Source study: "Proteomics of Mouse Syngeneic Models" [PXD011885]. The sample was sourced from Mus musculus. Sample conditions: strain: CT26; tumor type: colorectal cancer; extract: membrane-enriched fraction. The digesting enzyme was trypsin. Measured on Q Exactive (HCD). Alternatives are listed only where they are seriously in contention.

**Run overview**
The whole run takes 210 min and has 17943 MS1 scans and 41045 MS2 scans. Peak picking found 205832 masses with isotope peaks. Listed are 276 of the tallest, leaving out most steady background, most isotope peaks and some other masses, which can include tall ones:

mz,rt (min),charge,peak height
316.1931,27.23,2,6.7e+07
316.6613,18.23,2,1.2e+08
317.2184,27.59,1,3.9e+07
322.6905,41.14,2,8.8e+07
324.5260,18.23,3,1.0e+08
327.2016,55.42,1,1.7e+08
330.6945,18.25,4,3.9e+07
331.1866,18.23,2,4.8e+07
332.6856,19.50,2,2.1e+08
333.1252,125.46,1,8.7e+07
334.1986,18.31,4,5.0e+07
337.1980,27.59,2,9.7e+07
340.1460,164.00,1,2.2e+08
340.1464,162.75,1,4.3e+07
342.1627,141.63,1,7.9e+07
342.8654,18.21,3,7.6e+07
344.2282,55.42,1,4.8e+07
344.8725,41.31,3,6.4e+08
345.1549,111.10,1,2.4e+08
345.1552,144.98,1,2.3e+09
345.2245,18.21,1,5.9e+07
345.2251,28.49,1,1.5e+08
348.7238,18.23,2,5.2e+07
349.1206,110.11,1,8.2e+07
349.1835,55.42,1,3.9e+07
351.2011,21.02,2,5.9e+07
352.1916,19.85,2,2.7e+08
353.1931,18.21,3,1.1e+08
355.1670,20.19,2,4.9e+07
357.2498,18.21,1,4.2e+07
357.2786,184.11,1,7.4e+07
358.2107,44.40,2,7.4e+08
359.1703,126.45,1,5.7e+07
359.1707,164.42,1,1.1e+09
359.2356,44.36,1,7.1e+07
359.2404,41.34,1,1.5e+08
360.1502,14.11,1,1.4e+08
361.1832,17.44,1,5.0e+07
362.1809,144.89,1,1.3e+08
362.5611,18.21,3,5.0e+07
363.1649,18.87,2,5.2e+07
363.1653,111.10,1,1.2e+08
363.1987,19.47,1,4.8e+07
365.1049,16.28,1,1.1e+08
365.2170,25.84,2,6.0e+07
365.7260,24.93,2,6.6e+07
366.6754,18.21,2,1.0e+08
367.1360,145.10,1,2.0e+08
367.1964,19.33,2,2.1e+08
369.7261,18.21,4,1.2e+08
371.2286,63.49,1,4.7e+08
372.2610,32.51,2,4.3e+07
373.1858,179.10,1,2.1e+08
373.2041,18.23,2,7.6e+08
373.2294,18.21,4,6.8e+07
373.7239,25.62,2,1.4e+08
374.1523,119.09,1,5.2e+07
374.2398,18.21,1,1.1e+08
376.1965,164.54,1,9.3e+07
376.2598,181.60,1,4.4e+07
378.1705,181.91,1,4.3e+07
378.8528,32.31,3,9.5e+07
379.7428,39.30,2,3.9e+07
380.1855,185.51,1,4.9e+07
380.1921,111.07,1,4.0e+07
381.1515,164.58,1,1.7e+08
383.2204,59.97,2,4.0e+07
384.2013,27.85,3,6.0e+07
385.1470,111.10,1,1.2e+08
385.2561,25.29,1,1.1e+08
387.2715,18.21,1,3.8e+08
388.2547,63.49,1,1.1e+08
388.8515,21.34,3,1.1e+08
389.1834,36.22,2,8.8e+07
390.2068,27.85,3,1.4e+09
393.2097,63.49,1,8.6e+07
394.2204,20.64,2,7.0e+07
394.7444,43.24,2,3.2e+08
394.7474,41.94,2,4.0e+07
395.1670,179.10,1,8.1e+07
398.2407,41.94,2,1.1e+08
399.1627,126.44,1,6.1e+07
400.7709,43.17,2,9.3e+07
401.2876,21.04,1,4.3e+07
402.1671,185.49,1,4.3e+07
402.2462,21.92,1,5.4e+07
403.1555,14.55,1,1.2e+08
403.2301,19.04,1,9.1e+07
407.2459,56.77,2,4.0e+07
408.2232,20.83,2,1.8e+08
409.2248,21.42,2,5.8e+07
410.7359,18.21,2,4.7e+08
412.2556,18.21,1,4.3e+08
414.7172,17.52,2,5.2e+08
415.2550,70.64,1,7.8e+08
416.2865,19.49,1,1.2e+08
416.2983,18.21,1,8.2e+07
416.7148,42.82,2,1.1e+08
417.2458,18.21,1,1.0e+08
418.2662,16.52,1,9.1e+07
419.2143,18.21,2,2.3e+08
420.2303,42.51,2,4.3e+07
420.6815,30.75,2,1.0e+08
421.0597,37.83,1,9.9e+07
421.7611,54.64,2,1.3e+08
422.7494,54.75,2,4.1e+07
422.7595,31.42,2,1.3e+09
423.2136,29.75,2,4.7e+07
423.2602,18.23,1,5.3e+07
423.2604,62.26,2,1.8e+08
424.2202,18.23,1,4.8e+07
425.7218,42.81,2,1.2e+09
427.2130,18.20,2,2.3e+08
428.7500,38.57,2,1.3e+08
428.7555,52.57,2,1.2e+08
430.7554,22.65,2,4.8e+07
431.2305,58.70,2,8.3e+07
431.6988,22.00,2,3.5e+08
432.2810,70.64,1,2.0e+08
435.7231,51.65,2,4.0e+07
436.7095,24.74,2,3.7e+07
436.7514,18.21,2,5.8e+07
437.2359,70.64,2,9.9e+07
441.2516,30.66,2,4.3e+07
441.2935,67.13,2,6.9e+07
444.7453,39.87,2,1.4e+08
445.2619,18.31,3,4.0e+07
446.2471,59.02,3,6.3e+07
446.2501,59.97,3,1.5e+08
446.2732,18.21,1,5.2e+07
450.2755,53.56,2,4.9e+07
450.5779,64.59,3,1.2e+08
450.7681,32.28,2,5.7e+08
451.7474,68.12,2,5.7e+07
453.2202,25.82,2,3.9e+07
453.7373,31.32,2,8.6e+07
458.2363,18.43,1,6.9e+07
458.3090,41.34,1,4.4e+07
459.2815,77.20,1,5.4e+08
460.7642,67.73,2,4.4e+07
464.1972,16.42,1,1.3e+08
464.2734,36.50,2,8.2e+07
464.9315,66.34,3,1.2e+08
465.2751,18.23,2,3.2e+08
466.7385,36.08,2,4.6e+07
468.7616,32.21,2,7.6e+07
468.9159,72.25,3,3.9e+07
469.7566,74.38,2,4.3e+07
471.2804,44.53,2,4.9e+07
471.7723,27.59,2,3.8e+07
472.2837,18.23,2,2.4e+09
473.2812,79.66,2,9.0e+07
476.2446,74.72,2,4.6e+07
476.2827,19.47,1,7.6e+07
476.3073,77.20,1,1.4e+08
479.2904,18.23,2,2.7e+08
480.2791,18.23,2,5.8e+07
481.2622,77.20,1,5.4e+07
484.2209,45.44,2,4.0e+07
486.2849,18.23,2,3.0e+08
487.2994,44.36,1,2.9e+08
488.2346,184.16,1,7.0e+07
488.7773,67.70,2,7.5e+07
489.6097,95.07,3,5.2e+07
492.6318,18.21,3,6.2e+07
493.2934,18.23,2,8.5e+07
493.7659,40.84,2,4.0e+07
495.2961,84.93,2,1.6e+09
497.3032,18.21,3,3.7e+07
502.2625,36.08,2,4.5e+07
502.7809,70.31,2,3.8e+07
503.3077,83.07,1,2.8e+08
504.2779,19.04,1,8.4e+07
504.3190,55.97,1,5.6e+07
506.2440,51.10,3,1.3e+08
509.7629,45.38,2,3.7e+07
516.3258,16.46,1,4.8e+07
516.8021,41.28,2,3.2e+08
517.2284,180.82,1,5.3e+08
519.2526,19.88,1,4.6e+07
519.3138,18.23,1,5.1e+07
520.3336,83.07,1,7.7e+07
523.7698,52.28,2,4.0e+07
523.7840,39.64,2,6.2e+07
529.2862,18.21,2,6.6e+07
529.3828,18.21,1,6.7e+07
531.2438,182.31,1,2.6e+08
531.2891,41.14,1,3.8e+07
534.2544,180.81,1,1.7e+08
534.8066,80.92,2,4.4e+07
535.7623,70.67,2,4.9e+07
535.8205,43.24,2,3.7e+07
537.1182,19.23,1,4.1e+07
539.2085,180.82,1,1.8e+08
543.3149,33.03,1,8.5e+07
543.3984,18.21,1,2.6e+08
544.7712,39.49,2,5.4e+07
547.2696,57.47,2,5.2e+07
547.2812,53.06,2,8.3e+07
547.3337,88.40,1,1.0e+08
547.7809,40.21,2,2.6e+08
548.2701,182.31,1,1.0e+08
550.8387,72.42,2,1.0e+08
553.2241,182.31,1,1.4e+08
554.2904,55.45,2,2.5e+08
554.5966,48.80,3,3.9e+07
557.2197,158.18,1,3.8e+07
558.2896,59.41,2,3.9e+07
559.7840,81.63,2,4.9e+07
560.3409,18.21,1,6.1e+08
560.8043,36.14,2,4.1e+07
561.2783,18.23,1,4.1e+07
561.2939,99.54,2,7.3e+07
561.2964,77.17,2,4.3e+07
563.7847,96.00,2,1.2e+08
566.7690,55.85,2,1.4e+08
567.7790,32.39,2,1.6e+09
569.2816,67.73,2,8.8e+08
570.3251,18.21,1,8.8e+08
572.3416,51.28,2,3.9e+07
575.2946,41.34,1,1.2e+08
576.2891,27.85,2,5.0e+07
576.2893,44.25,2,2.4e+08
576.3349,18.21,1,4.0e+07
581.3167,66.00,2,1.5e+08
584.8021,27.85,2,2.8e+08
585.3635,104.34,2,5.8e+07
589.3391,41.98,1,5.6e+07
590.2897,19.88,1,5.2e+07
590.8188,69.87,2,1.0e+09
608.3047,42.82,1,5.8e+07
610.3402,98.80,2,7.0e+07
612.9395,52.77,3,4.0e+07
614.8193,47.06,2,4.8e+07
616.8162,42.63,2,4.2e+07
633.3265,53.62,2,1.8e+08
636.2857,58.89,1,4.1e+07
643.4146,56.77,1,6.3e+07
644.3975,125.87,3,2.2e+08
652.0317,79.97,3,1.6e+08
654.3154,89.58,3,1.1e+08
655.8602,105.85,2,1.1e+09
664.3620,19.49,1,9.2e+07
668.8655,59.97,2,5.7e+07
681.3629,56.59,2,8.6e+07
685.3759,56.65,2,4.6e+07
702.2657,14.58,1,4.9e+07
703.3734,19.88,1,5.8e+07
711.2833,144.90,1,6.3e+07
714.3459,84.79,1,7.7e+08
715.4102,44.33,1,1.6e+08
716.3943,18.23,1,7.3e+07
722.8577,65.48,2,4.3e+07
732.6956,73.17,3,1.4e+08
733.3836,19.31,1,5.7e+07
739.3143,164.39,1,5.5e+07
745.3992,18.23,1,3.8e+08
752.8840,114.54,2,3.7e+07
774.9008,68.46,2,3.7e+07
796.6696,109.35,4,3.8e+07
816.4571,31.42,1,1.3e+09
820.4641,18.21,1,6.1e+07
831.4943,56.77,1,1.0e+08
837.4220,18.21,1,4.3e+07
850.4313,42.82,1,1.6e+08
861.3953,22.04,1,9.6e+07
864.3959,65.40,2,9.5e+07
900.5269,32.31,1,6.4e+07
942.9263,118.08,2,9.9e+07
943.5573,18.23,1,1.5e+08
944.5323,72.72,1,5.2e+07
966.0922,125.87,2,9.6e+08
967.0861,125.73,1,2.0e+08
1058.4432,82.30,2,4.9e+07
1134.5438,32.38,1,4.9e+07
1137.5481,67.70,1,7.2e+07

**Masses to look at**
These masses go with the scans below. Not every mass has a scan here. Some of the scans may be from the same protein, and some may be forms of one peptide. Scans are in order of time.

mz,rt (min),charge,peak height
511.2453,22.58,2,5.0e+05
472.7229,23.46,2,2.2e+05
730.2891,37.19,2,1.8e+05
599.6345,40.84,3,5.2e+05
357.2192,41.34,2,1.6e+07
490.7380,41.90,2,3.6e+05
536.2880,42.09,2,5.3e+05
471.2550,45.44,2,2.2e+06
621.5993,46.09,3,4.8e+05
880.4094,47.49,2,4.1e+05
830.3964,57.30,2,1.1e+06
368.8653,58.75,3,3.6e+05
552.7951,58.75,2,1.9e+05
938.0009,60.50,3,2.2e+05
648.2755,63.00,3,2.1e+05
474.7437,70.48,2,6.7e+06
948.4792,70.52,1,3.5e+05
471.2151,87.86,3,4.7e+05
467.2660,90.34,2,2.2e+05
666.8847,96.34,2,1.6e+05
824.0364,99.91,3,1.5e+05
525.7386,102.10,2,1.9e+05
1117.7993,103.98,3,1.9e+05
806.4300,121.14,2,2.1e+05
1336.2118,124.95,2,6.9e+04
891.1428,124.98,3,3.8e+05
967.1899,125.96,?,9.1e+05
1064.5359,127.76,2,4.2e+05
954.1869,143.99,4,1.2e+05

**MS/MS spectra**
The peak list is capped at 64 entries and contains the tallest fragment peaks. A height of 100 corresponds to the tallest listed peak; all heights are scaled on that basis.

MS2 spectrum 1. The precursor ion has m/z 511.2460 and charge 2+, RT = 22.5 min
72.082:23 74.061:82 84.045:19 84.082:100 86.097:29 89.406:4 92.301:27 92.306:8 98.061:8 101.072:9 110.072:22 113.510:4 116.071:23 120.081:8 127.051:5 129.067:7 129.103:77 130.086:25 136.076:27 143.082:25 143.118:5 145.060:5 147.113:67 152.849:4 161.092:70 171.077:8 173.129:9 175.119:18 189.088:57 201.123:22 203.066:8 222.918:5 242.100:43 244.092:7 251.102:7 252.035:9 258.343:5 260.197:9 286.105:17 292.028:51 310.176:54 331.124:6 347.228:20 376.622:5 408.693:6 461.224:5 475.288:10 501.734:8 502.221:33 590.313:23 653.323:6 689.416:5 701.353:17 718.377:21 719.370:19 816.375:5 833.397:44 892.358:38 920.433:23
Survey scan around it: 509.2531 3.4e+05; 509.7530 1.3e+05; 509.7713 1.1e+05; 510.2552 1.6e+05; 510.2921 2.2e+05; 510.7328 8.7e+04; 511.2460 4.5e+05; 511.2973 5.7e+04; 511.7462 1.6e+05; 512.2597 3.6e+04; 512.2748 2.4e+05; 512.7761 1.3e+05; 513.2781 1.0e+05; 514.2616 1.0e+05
Explained peaks: {"a1": 74.061, "imm(Q-NH3)": 84.045, "imm(K-NH3)": 84.082, "imm(L/I)": 86.097, "imm(Q)": 101.072, "y1-H2O": 129.103, "y1-NH3": 130.086, "y1": 147.113, "a2": 161.092, "b2-H2O": 171.077, "internal SL-CO": 173.129, "b2": 189.088, "internal SL": 201.123, "internal SD": 203.066, "internal DQ": 244.092, "y2": 260.197, "b3-H2O": 286.105, "internal SDQ": 331.124, "y3": 347.228, "y7-NH3++": 408.693, "y4": 475.288, "y5": 590.313, "y6-NH3": 701.353, "y6": 718.377, "y7-NH3": 816.375, "y7": 833.397, "y8": 920.433}
Ranking:
#1 TSDQDQSLK: 99%
Protein: T-lymphocyte surface antigen Ly-9 (Ly9, Q01965)

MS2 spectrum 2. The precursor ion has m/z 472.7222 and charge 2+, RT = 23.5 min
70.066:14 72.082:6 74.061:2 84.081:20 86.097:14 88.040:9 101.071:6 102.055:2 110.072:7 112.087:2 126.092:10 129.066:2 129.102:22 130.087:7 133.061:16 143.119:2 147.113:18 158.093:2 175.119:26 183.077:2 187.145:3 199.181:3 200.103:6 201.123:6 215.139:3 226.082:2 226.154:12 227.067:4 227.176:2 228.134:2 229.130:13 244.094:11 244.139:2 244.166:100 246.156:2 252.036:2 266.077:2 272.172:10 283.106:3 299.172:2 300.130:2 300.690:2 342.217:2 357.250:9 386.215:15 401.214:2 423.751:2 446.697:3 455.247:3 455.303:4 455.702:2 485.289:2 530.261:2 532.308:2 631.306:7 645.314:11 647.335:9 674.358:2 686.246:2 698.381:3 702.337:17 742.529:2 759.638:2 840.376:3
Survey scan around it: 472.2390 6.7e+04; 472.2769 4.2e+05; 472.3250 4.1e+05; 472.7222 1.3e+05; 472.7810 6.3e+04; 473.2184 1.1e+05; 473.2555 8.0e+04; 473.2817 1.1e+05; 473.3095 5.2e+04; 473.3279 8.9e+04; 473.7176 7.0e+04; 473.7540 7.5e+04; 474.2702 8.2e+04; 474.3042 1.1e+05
Explained peaks: {"imm(P)": 70.066, "imm(V)": 72.082, "imm(Q)": 101.071, "imm(R-NH3)": 112.087, "y1-NH3": 158.093, "y1": 175.119, "b3-NH3": 283.106, "b3": 300.130, "y3": 386.215, "y5": 645.314}
Ranking:
#1 NGQC(+57.02)VPNR: 90%
Protein: Very low-density lipoprotein receptor (Vldlr, P98156)

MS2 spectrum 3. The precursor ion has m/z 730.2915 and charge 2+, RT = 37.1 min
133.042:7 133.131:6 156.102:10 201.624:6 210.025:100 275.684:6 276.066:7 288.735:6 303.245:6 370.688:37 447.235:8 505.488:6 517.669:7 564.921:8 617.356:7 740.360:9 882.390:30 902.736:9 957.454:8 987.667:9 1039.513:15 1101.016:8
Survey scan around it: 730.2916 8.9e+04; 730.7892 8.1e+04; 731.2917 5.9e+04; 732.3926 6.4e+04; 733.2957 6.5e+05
Explained peaks: {"a1": 133.042, "b2": 276.066, "y4": 447.235, "y7": 882.390}
Ranking:
#1 C(+57.02)DSSQFQC(+57.02)TNGR: 90%
Protein: Very low-density lipoprotein receptor (Vldlr, P98156)

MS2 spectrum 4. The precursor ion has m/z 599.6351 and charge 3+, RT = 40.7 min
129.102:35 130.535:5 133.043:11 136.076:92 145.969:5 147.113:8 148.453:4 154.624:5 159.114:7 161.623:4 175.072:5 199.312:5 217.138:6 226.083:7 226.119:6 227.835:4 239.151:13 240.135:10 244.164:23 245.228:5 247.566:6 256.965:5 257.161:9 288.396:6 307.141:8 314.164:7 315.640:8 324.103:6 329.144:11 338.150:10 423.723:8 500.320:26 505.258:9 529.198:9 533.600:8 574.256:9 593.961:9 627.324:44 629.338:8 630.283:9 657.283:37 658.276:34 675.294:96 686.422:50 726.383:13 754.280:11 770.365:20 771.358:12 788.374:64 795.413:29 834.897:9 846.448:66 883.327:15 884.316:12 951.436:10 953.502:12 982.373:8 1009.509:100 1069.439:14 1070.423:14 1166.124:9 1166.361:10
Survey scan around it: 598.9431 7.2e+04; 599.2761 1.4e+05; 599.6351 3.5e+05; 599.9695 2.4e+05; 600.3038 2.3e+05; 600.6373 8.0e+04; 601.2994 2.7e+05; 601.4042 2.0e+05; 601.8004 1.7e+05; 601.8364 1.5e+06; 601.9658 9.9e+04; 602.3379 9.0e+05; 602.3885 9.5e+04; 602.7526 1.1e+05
Explained peaks: {"y1-H2O": 129.102, "imm(C(cam))": 133.043, "imm(Y)": 136.076, "y1": 147.113, "b2-H2O": 240.135, "y2": 244.164, "internal QK": 257.161, "b6-H2O++": 329.144, "b6++": 338.150, "y7++": 423.723, "y4": 500.320, "y8++": 505.258, "prec-NH3+++": 593.961, "b6-H2O": 657.283, "b6-NH3": 658.276, "b6": 675.294, "y6": 686.422, "y13++": 770.365, "b7-NH3": 771.358, "b7": 788.374, "y14++": 834.897, "y7": 846.448, "b8": 951.436, "y8": 1009.509}
Ranking:
#1 KEDSNTIYC(+57.02)SVQKPK: 99%
Protein: T-lymphocyte surface antigen Ly-9 (Ly9, Q01965)

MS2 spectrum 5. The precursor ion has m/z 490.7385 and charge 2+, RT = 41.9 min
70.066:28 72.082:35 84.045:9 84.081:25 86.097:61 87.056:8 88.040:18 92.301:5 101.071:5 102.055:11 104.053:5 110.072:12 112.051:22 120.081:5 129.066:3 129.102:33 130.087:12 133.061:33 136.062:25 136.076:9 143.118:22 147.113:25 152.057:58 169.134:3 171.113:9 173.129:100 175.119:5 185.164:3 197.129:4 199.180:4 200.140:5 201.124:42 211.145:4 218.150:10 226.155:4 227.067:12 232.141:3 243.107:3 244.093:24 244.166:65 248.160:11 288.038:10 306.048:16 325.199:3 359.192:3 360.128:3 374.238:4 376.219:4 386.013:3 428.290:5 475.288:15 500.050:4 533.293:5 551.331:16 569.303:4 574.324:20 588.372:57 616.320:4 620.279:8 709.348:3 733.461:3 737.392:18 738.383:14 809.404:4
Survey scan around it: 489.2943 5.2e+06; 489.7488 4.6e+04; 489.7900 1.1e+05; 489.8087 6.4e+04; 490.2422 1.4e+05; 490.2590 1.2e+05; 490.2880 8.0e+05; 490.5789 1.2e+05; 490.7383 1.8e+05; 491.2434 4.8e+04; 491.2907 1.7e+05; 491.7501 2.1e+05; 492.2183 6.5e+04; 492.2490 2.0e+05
Explained peaks: {"imm(E-H2O)": 84.045, "imm(K-NH3)": 84.081, "imm(L/I)": 86.097, "imm(N)": 87.056, "a1": 88.040, "imm(Q)": 101.071, "imm(E)": 102.055, "y1-H2O": 129.102, "y1-NH3": 130.087, "imm(Y)": 136.076, "y1": 147.113, "b2-NH3": 227.067, "b2": 244.093, "y3": 374.238, "y5": 574.324, "y6": 737.392}
Ranking:
#1 DQYAENLK: 95%
Protein: Golgin subfamily A member 2 (Golga2, Q921M4)

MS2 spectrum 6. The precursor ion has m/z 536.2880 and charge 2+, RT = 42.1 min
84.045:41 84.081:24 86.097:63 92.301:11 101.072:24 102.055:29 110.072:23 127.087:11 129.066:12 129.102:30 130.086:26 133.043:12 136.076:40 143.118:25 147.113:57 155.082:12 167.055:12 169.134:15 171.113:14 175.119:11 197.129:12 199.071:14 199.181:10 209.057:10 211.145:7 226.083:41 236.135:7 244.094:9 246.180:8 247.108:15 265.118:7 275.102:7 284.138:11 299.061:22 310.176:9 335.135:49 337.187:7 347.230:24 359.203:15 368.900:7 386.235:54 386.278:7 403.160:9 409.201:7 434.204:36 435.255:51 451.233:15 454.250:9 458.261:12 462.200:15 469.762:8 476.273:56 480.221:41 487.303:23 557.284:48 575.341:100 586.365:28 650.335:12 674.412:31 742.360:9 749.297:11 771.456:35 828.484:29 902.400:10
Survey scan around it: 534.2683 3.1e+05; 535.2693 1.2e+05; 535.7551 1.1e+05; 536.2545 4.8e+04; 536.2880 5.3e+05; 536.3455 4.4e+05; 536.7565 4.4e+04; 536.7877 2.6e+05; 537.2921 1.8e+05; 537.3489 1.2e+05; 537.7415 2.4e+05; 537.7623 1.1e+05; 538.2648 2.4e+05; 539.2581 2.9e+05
Explained peaks: {"imm(E-H2O)": 84.045, "imm(K-NH3)": 84.081, "a1": 102.055, "y1-H2O": 129.102, "y1-NH3": 130.086, "y1": 147.113, "b2-H2O": 226.083, "b2": 244.094, "y2": 246.180, "y3": 347.230, "y7++": 386.235, "y4-H2O": 458.261, "y4": 476.273, "y5": 575.341, "y6": 674.412, "y7": 771.456, "y8": 828.484}
Ranking:
#1 ENGPVVETVK: 99%
Protein: Polyribonucleotide nucleotidyltransferase 1, mitochondrial (Pnpt1, Q8K1R3)

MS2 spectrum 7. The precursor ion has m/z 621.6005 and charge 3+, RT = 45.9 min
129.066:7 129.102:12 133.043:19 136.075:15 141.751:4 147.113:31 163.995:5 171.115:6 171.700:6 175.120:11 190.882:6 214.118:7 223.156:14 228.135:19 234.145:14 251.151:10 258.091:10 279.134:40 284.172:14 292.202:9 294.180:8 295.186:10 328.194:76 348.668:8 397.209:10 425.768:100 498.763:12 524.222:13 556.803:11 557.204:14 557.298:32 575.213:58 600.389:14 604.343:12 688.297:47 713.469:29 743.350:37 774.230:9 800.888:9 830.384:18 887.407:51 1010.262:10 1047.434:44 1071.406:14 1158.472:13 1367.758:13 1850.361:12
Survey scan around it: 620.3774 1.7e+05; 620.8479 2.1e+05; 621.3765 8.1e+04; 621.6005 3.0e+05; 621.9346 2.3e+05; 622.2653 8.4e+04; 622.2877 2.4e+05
Explained peaks: {"y1-H2O": 129.102, "a1": 133.043, "y1": 147.113, "b2": 258.091, "y2": 284.172, "y9++": 524.222, "b5-H2O": 557.204, "b5": 575.213, "b6": 688.297, "y6": 743.350, "y7": 830.384, "y8": 887.407, "y9": 1047.434, "y10-NH3": 1158.472}
Ranking:
#1 C(+57.02)PTSEIQC(+57.02)GSGEC(+57.02)IHK: 99%
Protein: Very low-density lipoprotein receptor (Vldlr, P98156)

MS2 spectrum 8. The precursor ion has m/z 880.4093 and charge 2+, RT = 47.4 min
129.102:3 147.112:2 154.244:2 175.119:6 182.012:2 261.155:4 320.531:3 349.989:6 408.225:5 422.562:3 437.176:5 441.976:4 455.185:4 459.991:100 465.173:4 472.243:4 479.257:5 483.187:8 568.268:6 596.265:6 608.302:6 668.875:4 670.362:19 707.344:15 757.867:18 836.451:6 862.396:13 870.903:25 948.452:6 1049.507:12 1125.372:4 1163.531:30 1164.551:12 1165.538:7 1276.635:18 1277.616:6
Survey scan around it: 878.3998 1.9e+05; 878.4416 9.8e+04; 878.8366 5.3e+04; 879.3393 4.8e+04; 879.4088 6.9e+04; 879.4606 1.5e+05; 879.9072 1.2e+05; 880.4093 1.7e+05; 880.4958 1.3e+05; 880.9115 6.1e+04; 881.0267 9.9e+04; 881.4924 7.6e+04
Explained peaks: {"y1": 175.119, "a4": 455.185, "b4-H2O": 465.173, "b4": 483.187, "a5": 568.268, "b5": 596.265, "y6": 670.362, "y12++": 707.344, "y13++": 757.867, "prec-H2O++": 870.903, "y8": 948.452, "y9": 1049.507, "y10": 1163.531, "y11": 1276.635}
Ranking:
#1 EDTHLNTYDGSHTLR selected as M+1: 99%
Protein: T-lymphocyte surface antigen Ly-9 (Ly9, Q01965)

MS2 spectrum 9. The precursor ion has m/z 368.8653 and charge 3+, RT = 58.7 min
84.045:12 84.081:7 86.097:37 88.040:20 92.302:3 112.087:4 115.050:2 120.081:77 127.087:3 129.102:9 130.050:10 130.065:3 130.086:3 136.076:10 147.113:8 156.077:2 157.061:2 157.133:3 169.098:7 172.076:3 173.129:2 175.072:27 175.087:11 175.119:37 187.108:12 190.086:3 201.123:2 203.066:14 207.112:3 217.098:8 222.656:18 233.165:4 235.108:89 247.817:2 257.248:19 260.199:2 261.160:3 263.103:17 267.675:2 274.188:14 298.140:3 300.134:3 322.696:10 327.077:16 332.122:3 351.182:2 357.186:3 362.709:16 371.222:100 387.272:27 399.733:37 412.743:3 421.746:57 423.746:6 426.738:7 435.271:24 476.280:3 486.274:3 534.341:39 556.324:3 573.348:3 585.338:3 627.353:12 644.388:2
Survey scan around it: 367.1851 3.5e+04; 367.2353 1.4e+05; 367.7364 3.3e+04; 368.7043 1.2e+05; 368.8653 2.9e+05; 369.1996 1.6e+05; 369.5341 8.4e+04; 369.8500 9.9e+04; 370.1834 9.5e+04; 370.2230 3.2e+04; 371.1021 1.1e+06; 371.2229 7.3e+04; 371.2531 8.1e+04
Explained peaks: {"imm(E-H2O)": 84.045, "imm(L/I)": 86.097, "a1": 88.040, "imm(R-NH3)": 112.087, "imm(F)": 120.081, "internal PA": 169.098, "y1": 175.119, "y3++": 222.656, "a2": 235.108, "y6+++": 247.817, "b2": 263.103, "internal PAE": 298.140, "y5++": 322.696, "y6-NH3++": 362.709, "y6++": 371.222, "y7-H2O++": 412.743, "y7++": 421.746, "y8-H2O++": 486.274, "y4-NH3": 556.324, "y4": 573.348, "y5-NH3": 627.353, "y5": 644.388}
Ranking:
#1 DFTPAELRR: 99%
Protein: Membrane-associated progesterone receptor component 1 (Pgrmc1, O55022)

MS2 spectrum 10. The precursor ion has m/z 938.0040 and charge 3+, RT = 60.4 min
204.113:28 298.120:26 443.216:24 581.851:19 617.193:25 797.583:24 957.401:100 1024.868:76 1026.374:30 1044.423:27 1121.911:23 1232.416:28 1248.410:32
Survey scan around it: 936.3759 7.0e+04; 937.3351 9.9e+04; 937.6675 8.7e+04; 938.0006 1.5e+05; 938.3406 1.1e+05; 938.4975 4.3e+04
Explained peaks: {"b2-NH3": 298.120, "y3": 443.216, "y7": 957.401, "y17++": 1024.868, "y8": 1044.423, "y21++": 1248.410}
Ranking:
#1 WQC(+57.02)DGDPDC(+57.02)EDGSDESPEQC(+57.02)HMR selected as M+2: 60%
Protein: Very low-density lipoprotein receptor (Vldlr, P98156), if the peptide is right

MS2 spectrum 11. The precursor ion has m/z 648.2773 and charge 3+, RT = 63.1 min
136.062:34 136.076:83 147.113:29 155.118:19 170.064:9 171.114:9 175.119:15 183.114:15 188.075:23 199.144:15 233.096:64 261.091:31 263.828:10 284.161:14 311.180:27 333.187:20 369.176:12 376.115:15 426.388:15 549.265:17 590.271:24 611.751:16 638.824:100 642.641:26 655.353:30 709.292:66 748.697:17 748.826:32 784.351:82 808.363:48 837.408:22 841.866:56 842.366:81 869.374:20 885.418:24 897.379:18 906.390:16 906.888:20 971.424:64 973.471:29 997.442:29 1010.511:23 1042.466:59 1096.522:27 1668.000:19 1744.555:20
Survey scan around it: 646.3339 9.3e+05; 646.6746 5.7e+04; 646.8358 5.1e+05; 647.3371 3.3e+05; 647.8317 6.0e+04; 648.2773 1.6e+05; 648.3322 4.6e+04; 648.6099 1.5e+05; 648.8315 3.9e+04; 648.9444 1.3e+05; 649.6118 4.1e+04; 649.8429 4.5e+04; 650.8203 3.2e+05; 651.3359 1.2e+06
Explained peaks: {"imm(Y)": 136.076, "y1": 175.119, "a2": 233.096, "b2": 261.091, "y3": 333.187, "b3": 376.115, "y5": 549.265, "y10++": 590.271, "y6": 709.292, "y13++": 748.826, "y14++": 784.351, "y7": 808.363, "y15++": 841.866, "y15++ iso1": 842.366, "y16-H2O++": 897.379, "y16++": 906.390, "y16++ iso1": 906.888, "y8": 971.424, "y9": 1042.466}
Ranking:
#1 MEDAGPYHAYVC(+57.02)SEASR: 99%
Protein: T-lymphocyte surface antigen Ly-9 (Ly9, Q01965)

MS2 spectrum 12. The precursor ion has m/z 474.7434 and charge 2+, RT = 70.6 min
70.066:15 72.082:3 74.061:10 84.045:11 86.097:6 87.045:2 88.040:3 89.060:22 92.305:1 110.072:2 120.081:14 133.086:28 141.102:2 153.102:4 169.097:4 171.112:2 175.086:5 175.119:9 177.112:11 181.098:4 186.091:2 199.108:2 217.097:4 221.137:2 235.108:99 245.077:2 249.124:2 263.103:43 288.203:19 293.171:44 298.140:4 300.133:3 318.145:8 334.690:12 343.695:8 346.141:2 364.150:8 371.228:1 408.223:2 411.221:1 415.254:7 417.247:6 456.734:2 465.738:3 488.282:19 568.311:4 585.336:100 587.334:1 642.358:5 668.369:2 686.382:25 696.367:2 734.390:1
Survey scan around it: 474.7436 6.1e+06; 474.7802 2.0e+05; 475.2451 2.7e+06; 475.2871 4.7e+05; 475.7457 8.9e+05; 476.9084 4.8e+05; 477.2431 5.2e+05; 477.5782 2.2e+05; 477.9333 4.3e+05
Relative to scan 9, this peptide measures about 156.10 Da lighter. Shared peaks include that scan's b2 and y1. Shifted by that mass, divided by the ion's charge: scan 9's y4 to 417.247 (y3 here), y5 to 488.282 (y4 here), y6++ to 293.171 (y5++ here), y7++ to 343.695 (y6++ here).
Explained peaks: {"imm(P)": 70.066, "imm(T)": 74.061, "imm(E-H2O)": 84.045, "imm(L/I)": 86.097, "a1": 88.040, "imm(F)": 120.081, "internal PA-CO": 141.102, "internal PA": 169.097, "internal TP-CO": 171.112, "y1": 175.119, "internal TP-H2O": 181.098, "internal TP": 199.108, "a2": 235.108, "internal FT": 249.124, "b2": 263.103, "y2": 288.203, "y5++": 293.171, "internal PAE": 298.140, "y6-H2O++": 334.690, "y6++": 343.695, "b3-H2O": 346.141, "b3": 364.150, "y7-H2O++": 408.223, "internal PAEL": 411.221, "y3": 417.247, "prec-H2O++": 465.738, "y4": 488.282, "y5-NH3": 568.311, "y5": 585.336, "y6-H2O": 668.369, "y6": 686.382}
Ranking:
#1 DFTPAELR: 99%
Protein: Membrane-associated progesterone receptor component 1 (Pgrmc1, O55022)

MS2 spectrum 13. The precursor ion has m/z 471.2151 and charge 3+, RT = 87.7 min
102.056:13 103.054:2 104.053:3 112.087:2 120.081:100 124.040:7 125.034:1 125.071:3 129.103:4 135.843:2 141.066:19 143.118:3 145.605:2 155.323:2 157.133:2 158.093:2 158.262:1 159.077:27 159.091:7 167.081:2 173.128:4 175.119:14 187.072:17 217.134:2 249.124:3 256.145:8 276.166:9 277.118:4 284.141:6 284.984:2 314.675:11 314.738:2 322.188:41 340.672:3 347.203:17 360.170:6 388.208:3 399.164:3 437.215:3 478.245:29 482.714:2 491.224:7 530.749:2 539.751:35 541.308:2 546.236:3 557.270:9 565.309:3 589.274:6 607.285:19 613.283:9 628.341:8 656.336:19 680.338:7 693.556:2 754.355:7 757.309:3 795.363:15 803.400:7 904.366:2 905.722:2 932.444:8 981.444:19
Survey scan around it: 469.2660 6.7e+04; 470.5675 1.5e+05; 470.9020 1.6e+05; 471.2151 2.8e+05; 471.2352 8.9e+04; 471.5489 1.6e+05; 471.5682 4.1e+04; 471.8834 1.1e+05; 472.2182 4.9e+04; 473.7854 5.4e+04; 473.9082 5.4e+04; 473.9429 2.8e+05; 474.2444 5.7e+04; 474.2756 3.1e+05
Explained peaks: {"imm(E)": 102.056, "imm(R-NH3)": 112.087, "imm(F)": 120.081, "y1-NH3": 158.093, "a2": 159.077, "imm(W)": 159.091, "y1": 175.119, "b2": 187.072, "internal EF-CO": 249.124, "internal PW-CO": 256.145, "internal EF": 277.118, "internal PW": 284.141, "y2": 322.188, "y5++": 340.672, "y8+++": 360.170, "internal PWD": 399.164, "y3": 437.215, "y7-NH3++": 482.714, "y7++": 491.224, "y8-H2O++": 530.749, "y8++": 539.751, "internal FPWD": 546.236, "y4": 565.309, "y9++": 613.283, "y5": 680.338, "y6": 795.363, "y7": 981.444}
Ranking:
#1 GEFPWDDKDFR: 99%
Protein: Mitochondrial inner membrane m-AAA protease component AFG3L1 (Afg3l1, Q920A7)
Probably mixed in: DGVREVFEMATR, charge 3, m/z 470.57; its peaks: y2 276.166, y3 347.203, y4 478.245, b5 557.270, y5 607.285, b6 656.336, y6 754.355, b7 803.400, b8 932.444

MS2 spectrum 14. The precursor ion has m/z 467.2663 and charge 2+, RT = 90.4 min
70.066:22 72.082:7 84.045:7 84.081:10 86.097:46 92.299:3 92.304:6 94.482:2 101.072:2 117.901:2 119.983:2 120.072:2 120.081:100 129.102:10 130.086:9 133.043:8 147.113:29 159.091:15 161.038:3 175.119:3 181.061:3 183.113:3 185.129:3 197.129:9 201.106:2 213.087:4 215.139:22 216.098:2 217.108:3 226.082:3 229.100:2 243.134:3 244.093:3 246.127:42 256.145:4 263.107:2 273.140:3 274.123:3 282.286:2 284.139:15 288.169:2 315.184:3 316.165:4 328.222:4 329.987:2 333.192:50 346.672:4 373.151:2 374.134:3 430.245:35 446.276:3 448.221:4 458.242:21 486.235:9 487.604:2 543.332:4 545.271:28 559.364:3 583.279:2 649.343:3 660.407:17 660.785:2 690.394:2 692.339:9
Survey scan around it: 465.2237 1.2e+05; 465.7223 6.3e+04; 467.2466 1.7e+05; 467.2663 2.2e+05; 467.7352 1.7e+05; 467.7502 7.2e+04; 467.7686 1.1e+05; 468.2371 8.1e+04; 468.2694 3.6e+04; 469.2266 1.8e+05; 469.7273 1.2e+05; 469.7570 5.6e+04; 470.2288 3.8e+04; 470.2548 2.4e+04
Explained peaks: {"imm(K-NH3)": 84.081, "imm(L/I)": 86.097, "y1-H2O": 129.102, "y1-NH3": 130.086, "a1": 133.043, "y1": 147.113, "imm(W)": 159.091, "a2": 246.127, "b2": 274.123, "y2-H2O": 315.184, "y2-NH3": 316.165, "internal ITL": 328.222, "y2": 333.192, "y3": 446.276, "y4": 559.364, "y5": 660.407}
Ranking:
#1 C(+57.02)ITLLWK: 99%
Protein: Very low-density lipoprotein receptor (Vldlr, P98156)

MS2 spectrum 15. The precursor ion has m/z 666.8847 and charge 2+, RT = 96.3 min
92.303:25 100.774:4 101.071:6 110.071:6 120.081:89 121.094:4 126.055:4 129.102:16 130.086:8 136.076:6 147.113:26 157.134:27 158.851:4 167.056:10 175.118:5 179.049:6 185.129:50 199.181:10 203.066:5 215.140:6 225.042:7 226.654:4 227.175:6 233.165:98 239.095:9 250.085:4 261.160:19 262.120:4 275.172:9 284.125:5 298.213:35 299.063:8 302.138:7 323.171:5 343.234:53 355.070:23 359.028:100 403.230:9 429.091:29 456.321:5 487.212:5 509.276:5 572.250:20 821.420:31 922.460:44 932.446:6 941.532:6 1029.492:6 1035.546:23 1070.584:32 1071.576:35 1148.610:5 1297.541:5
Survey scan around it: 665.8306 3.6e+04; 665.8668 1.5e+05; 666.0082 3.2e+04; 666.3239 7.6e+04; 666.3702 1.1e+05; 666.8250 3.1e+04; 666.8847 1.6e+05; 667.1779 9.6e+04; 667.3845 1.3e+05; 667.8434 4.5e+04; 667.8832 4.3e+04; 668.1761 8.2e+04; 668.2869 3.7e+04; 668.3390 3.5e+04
Explained peaks: {"imm(Q)": 101.071, "imm(F)": 120.081, "y1-H2O": 129.102, "y1-NH3": 130.086, "y1": 147.113, "a2": 157.134, "b2": 185.129, "y3": 275.172, "b3": 298.213, "y4": 403.230, "y10-H2O++": 509.276, "y8": 821.420, "y9": 922.460, "y10": 1035.546}
Ranking:
#1 ALLLTGDFVQAGK: 90%
Protein: Large ribosomal subunit protein mL46 (Mrpl46, Q9EQI8)

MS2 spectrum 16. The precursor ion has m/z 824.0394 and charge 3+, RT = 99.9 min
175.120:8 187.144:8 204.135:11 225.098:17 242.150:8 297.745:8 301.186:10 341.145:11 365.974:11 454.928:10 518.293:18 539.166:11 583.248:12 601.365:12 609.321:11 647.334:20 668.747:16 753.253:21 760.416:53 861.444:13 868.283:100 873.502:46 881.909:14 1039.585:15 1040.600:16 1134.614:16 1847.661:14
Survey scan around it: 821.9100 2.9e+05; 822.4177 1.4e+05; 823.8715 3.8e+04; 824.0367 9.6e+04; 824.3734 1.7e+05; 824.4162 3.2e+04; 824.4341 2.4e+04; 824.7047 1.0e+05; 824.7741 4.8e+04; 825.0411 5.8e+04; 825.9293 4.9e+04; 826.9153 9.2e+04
Explained peaks: {"y2": 204.135, "b2": 225.098, "internal PEN": 341.145, "y5": 518.293, "b4": 539.166, "internal PENQN": 583.248, "y6": 647.334, "b11++": 668.747, "b6": 753.253, "y7": 760.416, "b7": 868.283, "y8": 873.502, "y10": 1134.614}
Ranking:
#1 SHY(+79.97)ADVDPENQNFLLESNLGK: 98%
Protein: Sodium-coupled neutral amino acid symporter 2 (Slc38a2, Q8CFE6)

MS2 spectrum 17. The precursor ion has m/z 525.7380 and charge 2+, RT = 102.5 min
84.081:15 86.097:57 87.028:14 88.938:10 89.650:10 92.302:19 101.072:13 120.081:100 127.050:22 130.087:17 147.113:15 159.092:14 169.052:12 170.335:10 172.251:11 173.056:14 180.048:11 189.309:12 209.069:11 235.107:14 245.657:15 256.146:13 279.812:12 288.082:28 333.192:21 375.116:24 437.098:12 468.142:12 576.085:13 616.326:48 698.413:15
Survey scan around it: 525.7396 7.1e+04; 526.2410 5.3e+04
Explained peaks: {"imm(K-NH3)": 84.081, "imm(F)": 120.081, "y1-NH3": 130.087, "y1": 147.113, "imm(W)": 159.092, "b2": 173.056, "b3": 288.082, "y2": 333.192, "y4": 616.326}
Ranking:
#1 GDDFPWWK: 99%
Protein: Mitochondrial inner membrane m-AAA protease component AFG3L1 (Afg3l1, Q920A7)

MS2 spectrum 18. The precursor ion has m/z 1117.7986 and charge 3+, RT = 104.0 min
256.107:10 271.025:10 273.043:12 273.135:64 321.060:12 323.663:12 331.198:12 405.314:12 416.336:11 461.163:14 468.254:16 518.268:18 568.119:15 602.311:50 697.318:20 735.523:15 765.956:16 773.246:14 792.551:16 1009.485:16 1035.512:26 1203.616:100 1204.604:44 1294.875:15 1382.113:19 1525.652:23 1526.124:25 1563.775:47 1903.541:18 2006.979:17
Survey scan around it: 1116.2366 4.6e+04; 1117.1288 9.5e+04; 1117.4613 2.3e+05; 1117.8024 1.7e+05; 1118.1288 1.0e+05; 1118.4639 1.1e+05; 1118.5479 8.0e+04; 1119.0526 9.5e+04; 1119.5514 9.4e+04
Explained peaks: {"a2": 273.135, "y3": 331.198, "b3": 461.163, "y4": 468.254, "y9++": 518.268, "y11++": 602.311, "y6": 697.318, "y9": 1035.512, "y11": 1203.616}
Ranking:
#1 NWC(+57.02)EDDMENGGC(+57.02)EYLC(+57.02)LPAPQINDHSPK selected as M+2: 55%
#2 NWC(+57.02)EDDMEN(+0.98)GGC(+57.02)EYLC(+57.02)LPAPQINDHSPK selected as M+1: 5%
The extra dalton could be deamidation or an isotope peak.
Protein: Very low-density lipoprotein receptor (Vldlr, P98156), if the peptide is right

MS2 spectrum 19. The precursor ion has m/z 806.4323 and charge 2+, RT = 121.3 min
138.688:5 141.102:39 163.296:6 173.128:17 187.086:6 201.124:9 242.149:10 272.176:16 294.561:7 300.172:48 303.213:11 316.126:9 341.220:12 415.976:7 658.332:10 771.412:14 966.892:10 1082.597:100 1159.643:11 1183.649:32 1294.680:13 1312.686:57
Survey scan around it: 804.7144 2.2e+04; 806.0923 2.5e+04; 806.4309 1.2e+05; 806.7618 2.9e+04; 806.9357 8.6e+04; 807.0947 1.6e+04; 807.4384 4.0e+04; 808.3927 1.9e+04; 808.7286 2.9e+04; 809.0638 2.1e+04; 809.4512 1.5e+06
Explained peaks: {"y2": 272.176, "b2": 300.172, "y5": 658.332, "y6": 771.412, "y9": 1082.597, "y10": 1183.649, "y11-H2O": 1294.680, "y11": 1312.686}
Ranking:
#1 LWETPTLLWEAPR: 99%
Protein: Lipase maturation factor 2 (Lmf2, Q8C3X8)

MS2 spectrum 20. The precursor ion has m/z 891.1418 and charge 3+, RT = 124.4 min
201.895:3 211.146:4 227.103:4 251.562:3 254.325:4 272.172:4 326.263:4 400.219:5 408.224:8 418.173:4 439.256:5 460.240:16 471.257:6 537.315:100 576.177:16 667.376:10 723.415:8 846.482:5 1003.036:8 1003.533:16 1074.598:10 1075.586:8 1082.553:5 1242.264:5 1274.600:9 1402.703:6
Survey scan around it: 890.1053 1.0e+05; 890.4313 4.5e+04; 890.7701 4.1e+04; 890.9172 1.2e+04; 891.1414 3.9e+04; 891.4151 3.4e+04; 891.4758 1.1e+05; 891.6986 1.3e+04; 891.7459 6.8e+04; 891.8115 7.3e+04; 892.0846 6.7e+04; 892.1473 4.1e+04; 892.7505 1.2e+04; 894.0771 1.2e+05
Explained peaks: {"internal PL": 211.146, "y2": 272.172, "b5": 400.219, "internal PPAAA": 408.224, "internal PLLD": 439.256, "b6": 471.257, "y5": 537.315, "b8": 667.376, "y7": 723.415, "b13": 1074.598, "y12": 1274.600}
Ranking:
#1 AGLSAAPVPPAAAPLLDFSSDSVPPAPR: 90%
Protein: Reticulon-4 (Rtn4, Q99P72)

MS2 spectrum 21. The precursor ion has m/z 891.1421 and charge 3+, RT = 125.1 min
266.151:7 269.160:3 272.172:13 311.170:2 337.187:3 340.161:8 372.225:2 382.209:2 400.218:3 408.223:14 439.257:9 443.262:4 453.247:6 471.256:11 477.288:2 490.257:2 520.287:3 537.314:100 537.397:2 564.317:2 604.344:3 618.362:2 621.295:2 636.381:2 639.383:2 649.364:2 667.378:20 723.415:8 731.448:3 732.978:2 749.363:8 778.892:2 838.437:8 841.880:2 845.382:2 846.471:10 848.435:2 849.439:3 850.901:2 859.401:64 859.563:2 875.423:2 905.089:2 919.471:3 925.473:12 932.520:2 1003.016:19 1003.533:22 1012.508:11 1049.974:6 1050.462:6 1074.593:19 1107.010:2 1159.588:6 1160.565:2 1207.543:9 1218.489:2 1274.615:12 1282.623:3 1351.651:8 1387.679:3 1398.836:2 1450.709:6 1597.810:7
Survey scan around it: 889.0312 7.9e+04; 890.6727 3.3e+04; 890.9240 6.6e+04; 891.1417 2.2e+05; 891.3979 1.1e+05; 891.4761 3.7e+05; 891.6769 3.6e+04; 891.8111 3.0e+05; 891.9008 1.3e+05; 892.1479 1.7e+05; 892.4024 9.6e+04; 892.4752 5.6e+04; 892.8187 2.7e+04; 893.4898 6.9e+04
Same precursor as scan 20. Recurring here: that scan's b5, b6, b8, b13, y2, y5 and y7.
Explained peaks: {"internal PPA": 266.151, "y5++": 269.160, "y2": 272.172, "b4-H2O": 311.170, "internal PPAA": 337.187, "a5": 372.225, "b5-H2O": 382.209, "b5": 400.218, "internal PPAAA": 408.223, "internal PLLD": 439.257, "a6": 443.262, "b6-H2O": 453.247, "b6": 471.256, "y5-NH3": 520.287, "y5": 537.314, "y6": 636.381, "a8": 639.383, "b8-H2O": 649.364, "b8": 667.378, "y7": 723.415, "y8": 838.437, "y9": 925.473, "b11": 932.520, "y20++": 1003.016, "y10": 1012.508, "b13": 1074.593, "y13": 1387.679, "y15": 1597.810}
Ranking:
#1 AGLSAAPVPPAAAPLLDFSSDSVPPAPR: 99%
Protein: Reticulon-4 (Rtn4, Q99P72)

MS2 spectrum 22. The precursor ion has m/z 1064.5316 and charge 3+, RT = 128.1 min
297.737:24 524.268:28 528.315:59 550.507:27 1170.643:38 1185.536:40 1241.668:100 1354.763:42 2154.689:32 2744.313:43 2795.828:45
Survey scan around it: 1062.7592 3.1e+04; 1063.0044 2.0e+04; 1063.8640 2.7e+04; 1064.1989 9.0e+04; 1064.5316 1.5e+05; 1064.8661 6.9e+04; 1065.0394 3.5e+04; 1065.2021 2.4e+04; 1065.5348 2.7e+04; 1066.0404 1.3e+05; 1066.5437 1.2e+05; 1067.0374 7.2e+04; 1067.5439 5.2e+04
Explained peaks: {"b4": 524.268, "y5": 528.315, "y11": 1170.643, "b10": 1185.536, "y12": 1241.668, "y13": 1354.763}
Ranking:
#1 C(+57.02)HIISQFNQGLYDC(+57.02)VIATDAEILGPQVK selected as M+2: 60%
Protein: Probable ATP-dependent RNA helicase DDX56 (Ddx56, Q9D0R4), if the peptide is right

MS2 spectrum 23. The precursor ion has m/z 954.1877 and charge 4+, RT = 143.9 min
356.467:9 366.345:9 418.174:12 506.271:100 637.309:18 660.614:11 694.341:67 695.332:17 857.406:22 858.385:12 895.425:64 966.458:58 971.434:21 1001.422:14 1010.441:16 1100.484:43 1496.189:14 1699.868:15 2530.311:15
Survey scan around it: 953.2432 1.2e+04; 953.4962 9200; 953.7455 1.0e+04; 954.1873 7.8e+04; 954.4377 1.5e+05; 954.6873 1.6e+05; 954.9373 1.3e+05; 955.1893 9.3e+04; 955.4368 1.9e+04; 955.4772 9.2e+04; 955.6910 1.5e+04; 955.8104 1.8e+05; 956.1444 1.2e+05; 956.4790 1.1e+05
Explained peaks: {"y4": 506.271, "y5": 637.309, "y6": 694.341, "y7": 857.406, "y8": 971.434, "b18-NH3++": 1001.422, "y9": 1100.484}
Ranking:
#1 GSDWLGDQDAIHYMTEQAPASVVELENYGMPFSR: 60%
Protein: Succinate dehydrogenase [ubiquinone] flavoprotein subunit, mitochondrial (Sdha, Q8K2B3), if the peptide is right

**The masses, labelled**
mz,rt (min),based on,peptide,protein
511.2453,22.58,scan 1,TSDQDQSLK,Ly9
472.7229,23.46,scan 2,NGQC(+57.02)VPNR,Vldlr
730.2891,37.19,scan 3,C(+57.02)DSSQFQC(+57.02)TNGR,Vldlr
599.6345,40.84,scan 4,KEDSNTIYC(+57.02)SVQKPK,Ly9
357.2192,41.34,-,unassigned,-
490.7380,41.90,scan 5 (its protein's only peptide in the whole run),DQYAENLK,Golga2 (rests on one peptide)
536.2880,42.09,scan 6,ENGPVVETVK,Pnpt1
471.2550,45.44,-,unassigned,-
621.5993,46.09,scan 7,C(+57.02)PTSEIQC(+57.02)GSGEC(+57.02)IHK,Vldlr
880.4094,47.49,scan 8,EDTHLNTYDGSHTLR selected as M+1,Ly9
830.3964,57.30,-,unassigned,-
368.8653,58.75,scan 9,DFTPAELRR,Pgrmc1
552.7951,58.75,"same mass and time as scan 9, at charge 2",DFTPAELRR,Pgrmc1
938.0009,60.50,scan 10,WQC(+57.02)DGDPDC(+57.02)EDGSDESPEQC(+57.02)HMR selected as M+2 (uncertain),"Vldlr, if the peptide is right"
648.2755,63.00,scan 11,MEDAGPYHAYVC(+57.02)SEASR,Ly9
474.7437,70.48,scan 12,DFTPAELR,Pgrmc1
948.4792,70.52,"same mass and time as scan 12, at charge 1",DFTPAELR,Pgrmc1
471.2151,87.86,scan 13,GEFPWDDKDFR,Afg3l1
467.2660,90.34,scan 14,C(+57.02)ITLLWK,Vldlr
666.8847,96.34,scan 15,ALLLTGDFVQAGK,Mrpl46
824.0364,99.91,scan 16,SHY(+79.97)ADVDPENQNFLLESNLGK,Slc38a2
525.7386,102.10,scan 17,GDDFPWWK,Afg3l1
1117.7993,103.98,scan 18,NWC(+57.02)EDDMENGGC(+57.02)EYLC(+57.02)LPAPQINDHSPK selected as M+2 (uncertain),"Vldlr, if the peptide is right"
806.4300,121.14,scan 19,LWETPTLLWEAPR,Lmf2
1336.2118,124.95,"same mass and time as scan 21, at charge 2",AGLSAAPVPPAAAPLLDFSSDSVPPAPR,Rtn4
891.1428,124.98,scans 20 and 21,AGLSAAPVPPAAAPLLDFSSDSVPPAPR,Rtn4
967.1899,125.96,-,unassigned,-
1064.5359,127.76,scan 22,C(+57.02)HIISQFNQGLYDC(+57.02)VIATDAEILGPQVK selected as M+2 (uncertain),"Ddx56, if the peptide is right"
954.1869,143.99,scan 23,GSDWLGDQDAIHYMTEQAPASVVELENYGMPFSR (uncertain),"Sdha, if the peptide is right"

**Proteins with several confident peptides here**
- Scans 1, 4, 8 and 11: 4 peptides of T-lymphocyte surface antigen Ly-9 (Ly9, Q01965). These scans cover residues 194-208, 314-322, 328-344 and 618-632 of its 654 residues.
- Scans 2, 3, 7 and 14: 4 peptides of Very low-density lipoprotein receptor (Vldlr, P98156). These scans cover residues 33-51, 81-88 and 239-254 of its 873 residues. Scans 10 and 18 may belong here too.
- Scans 9 and 12: 2 peptides of Membrane-associated progesterone receptor component 1 (Pgrmc1, O55022). These scans cover residues 72-80 of its 195 residues.
- Scans 13 and 17: 2 peptides of Mitochondrial inner membrane m-AAA protease component AFG3L1 (Afg3l1, Q920A7). These scans cover residues 118-125 and 130-140 of its 789 residues.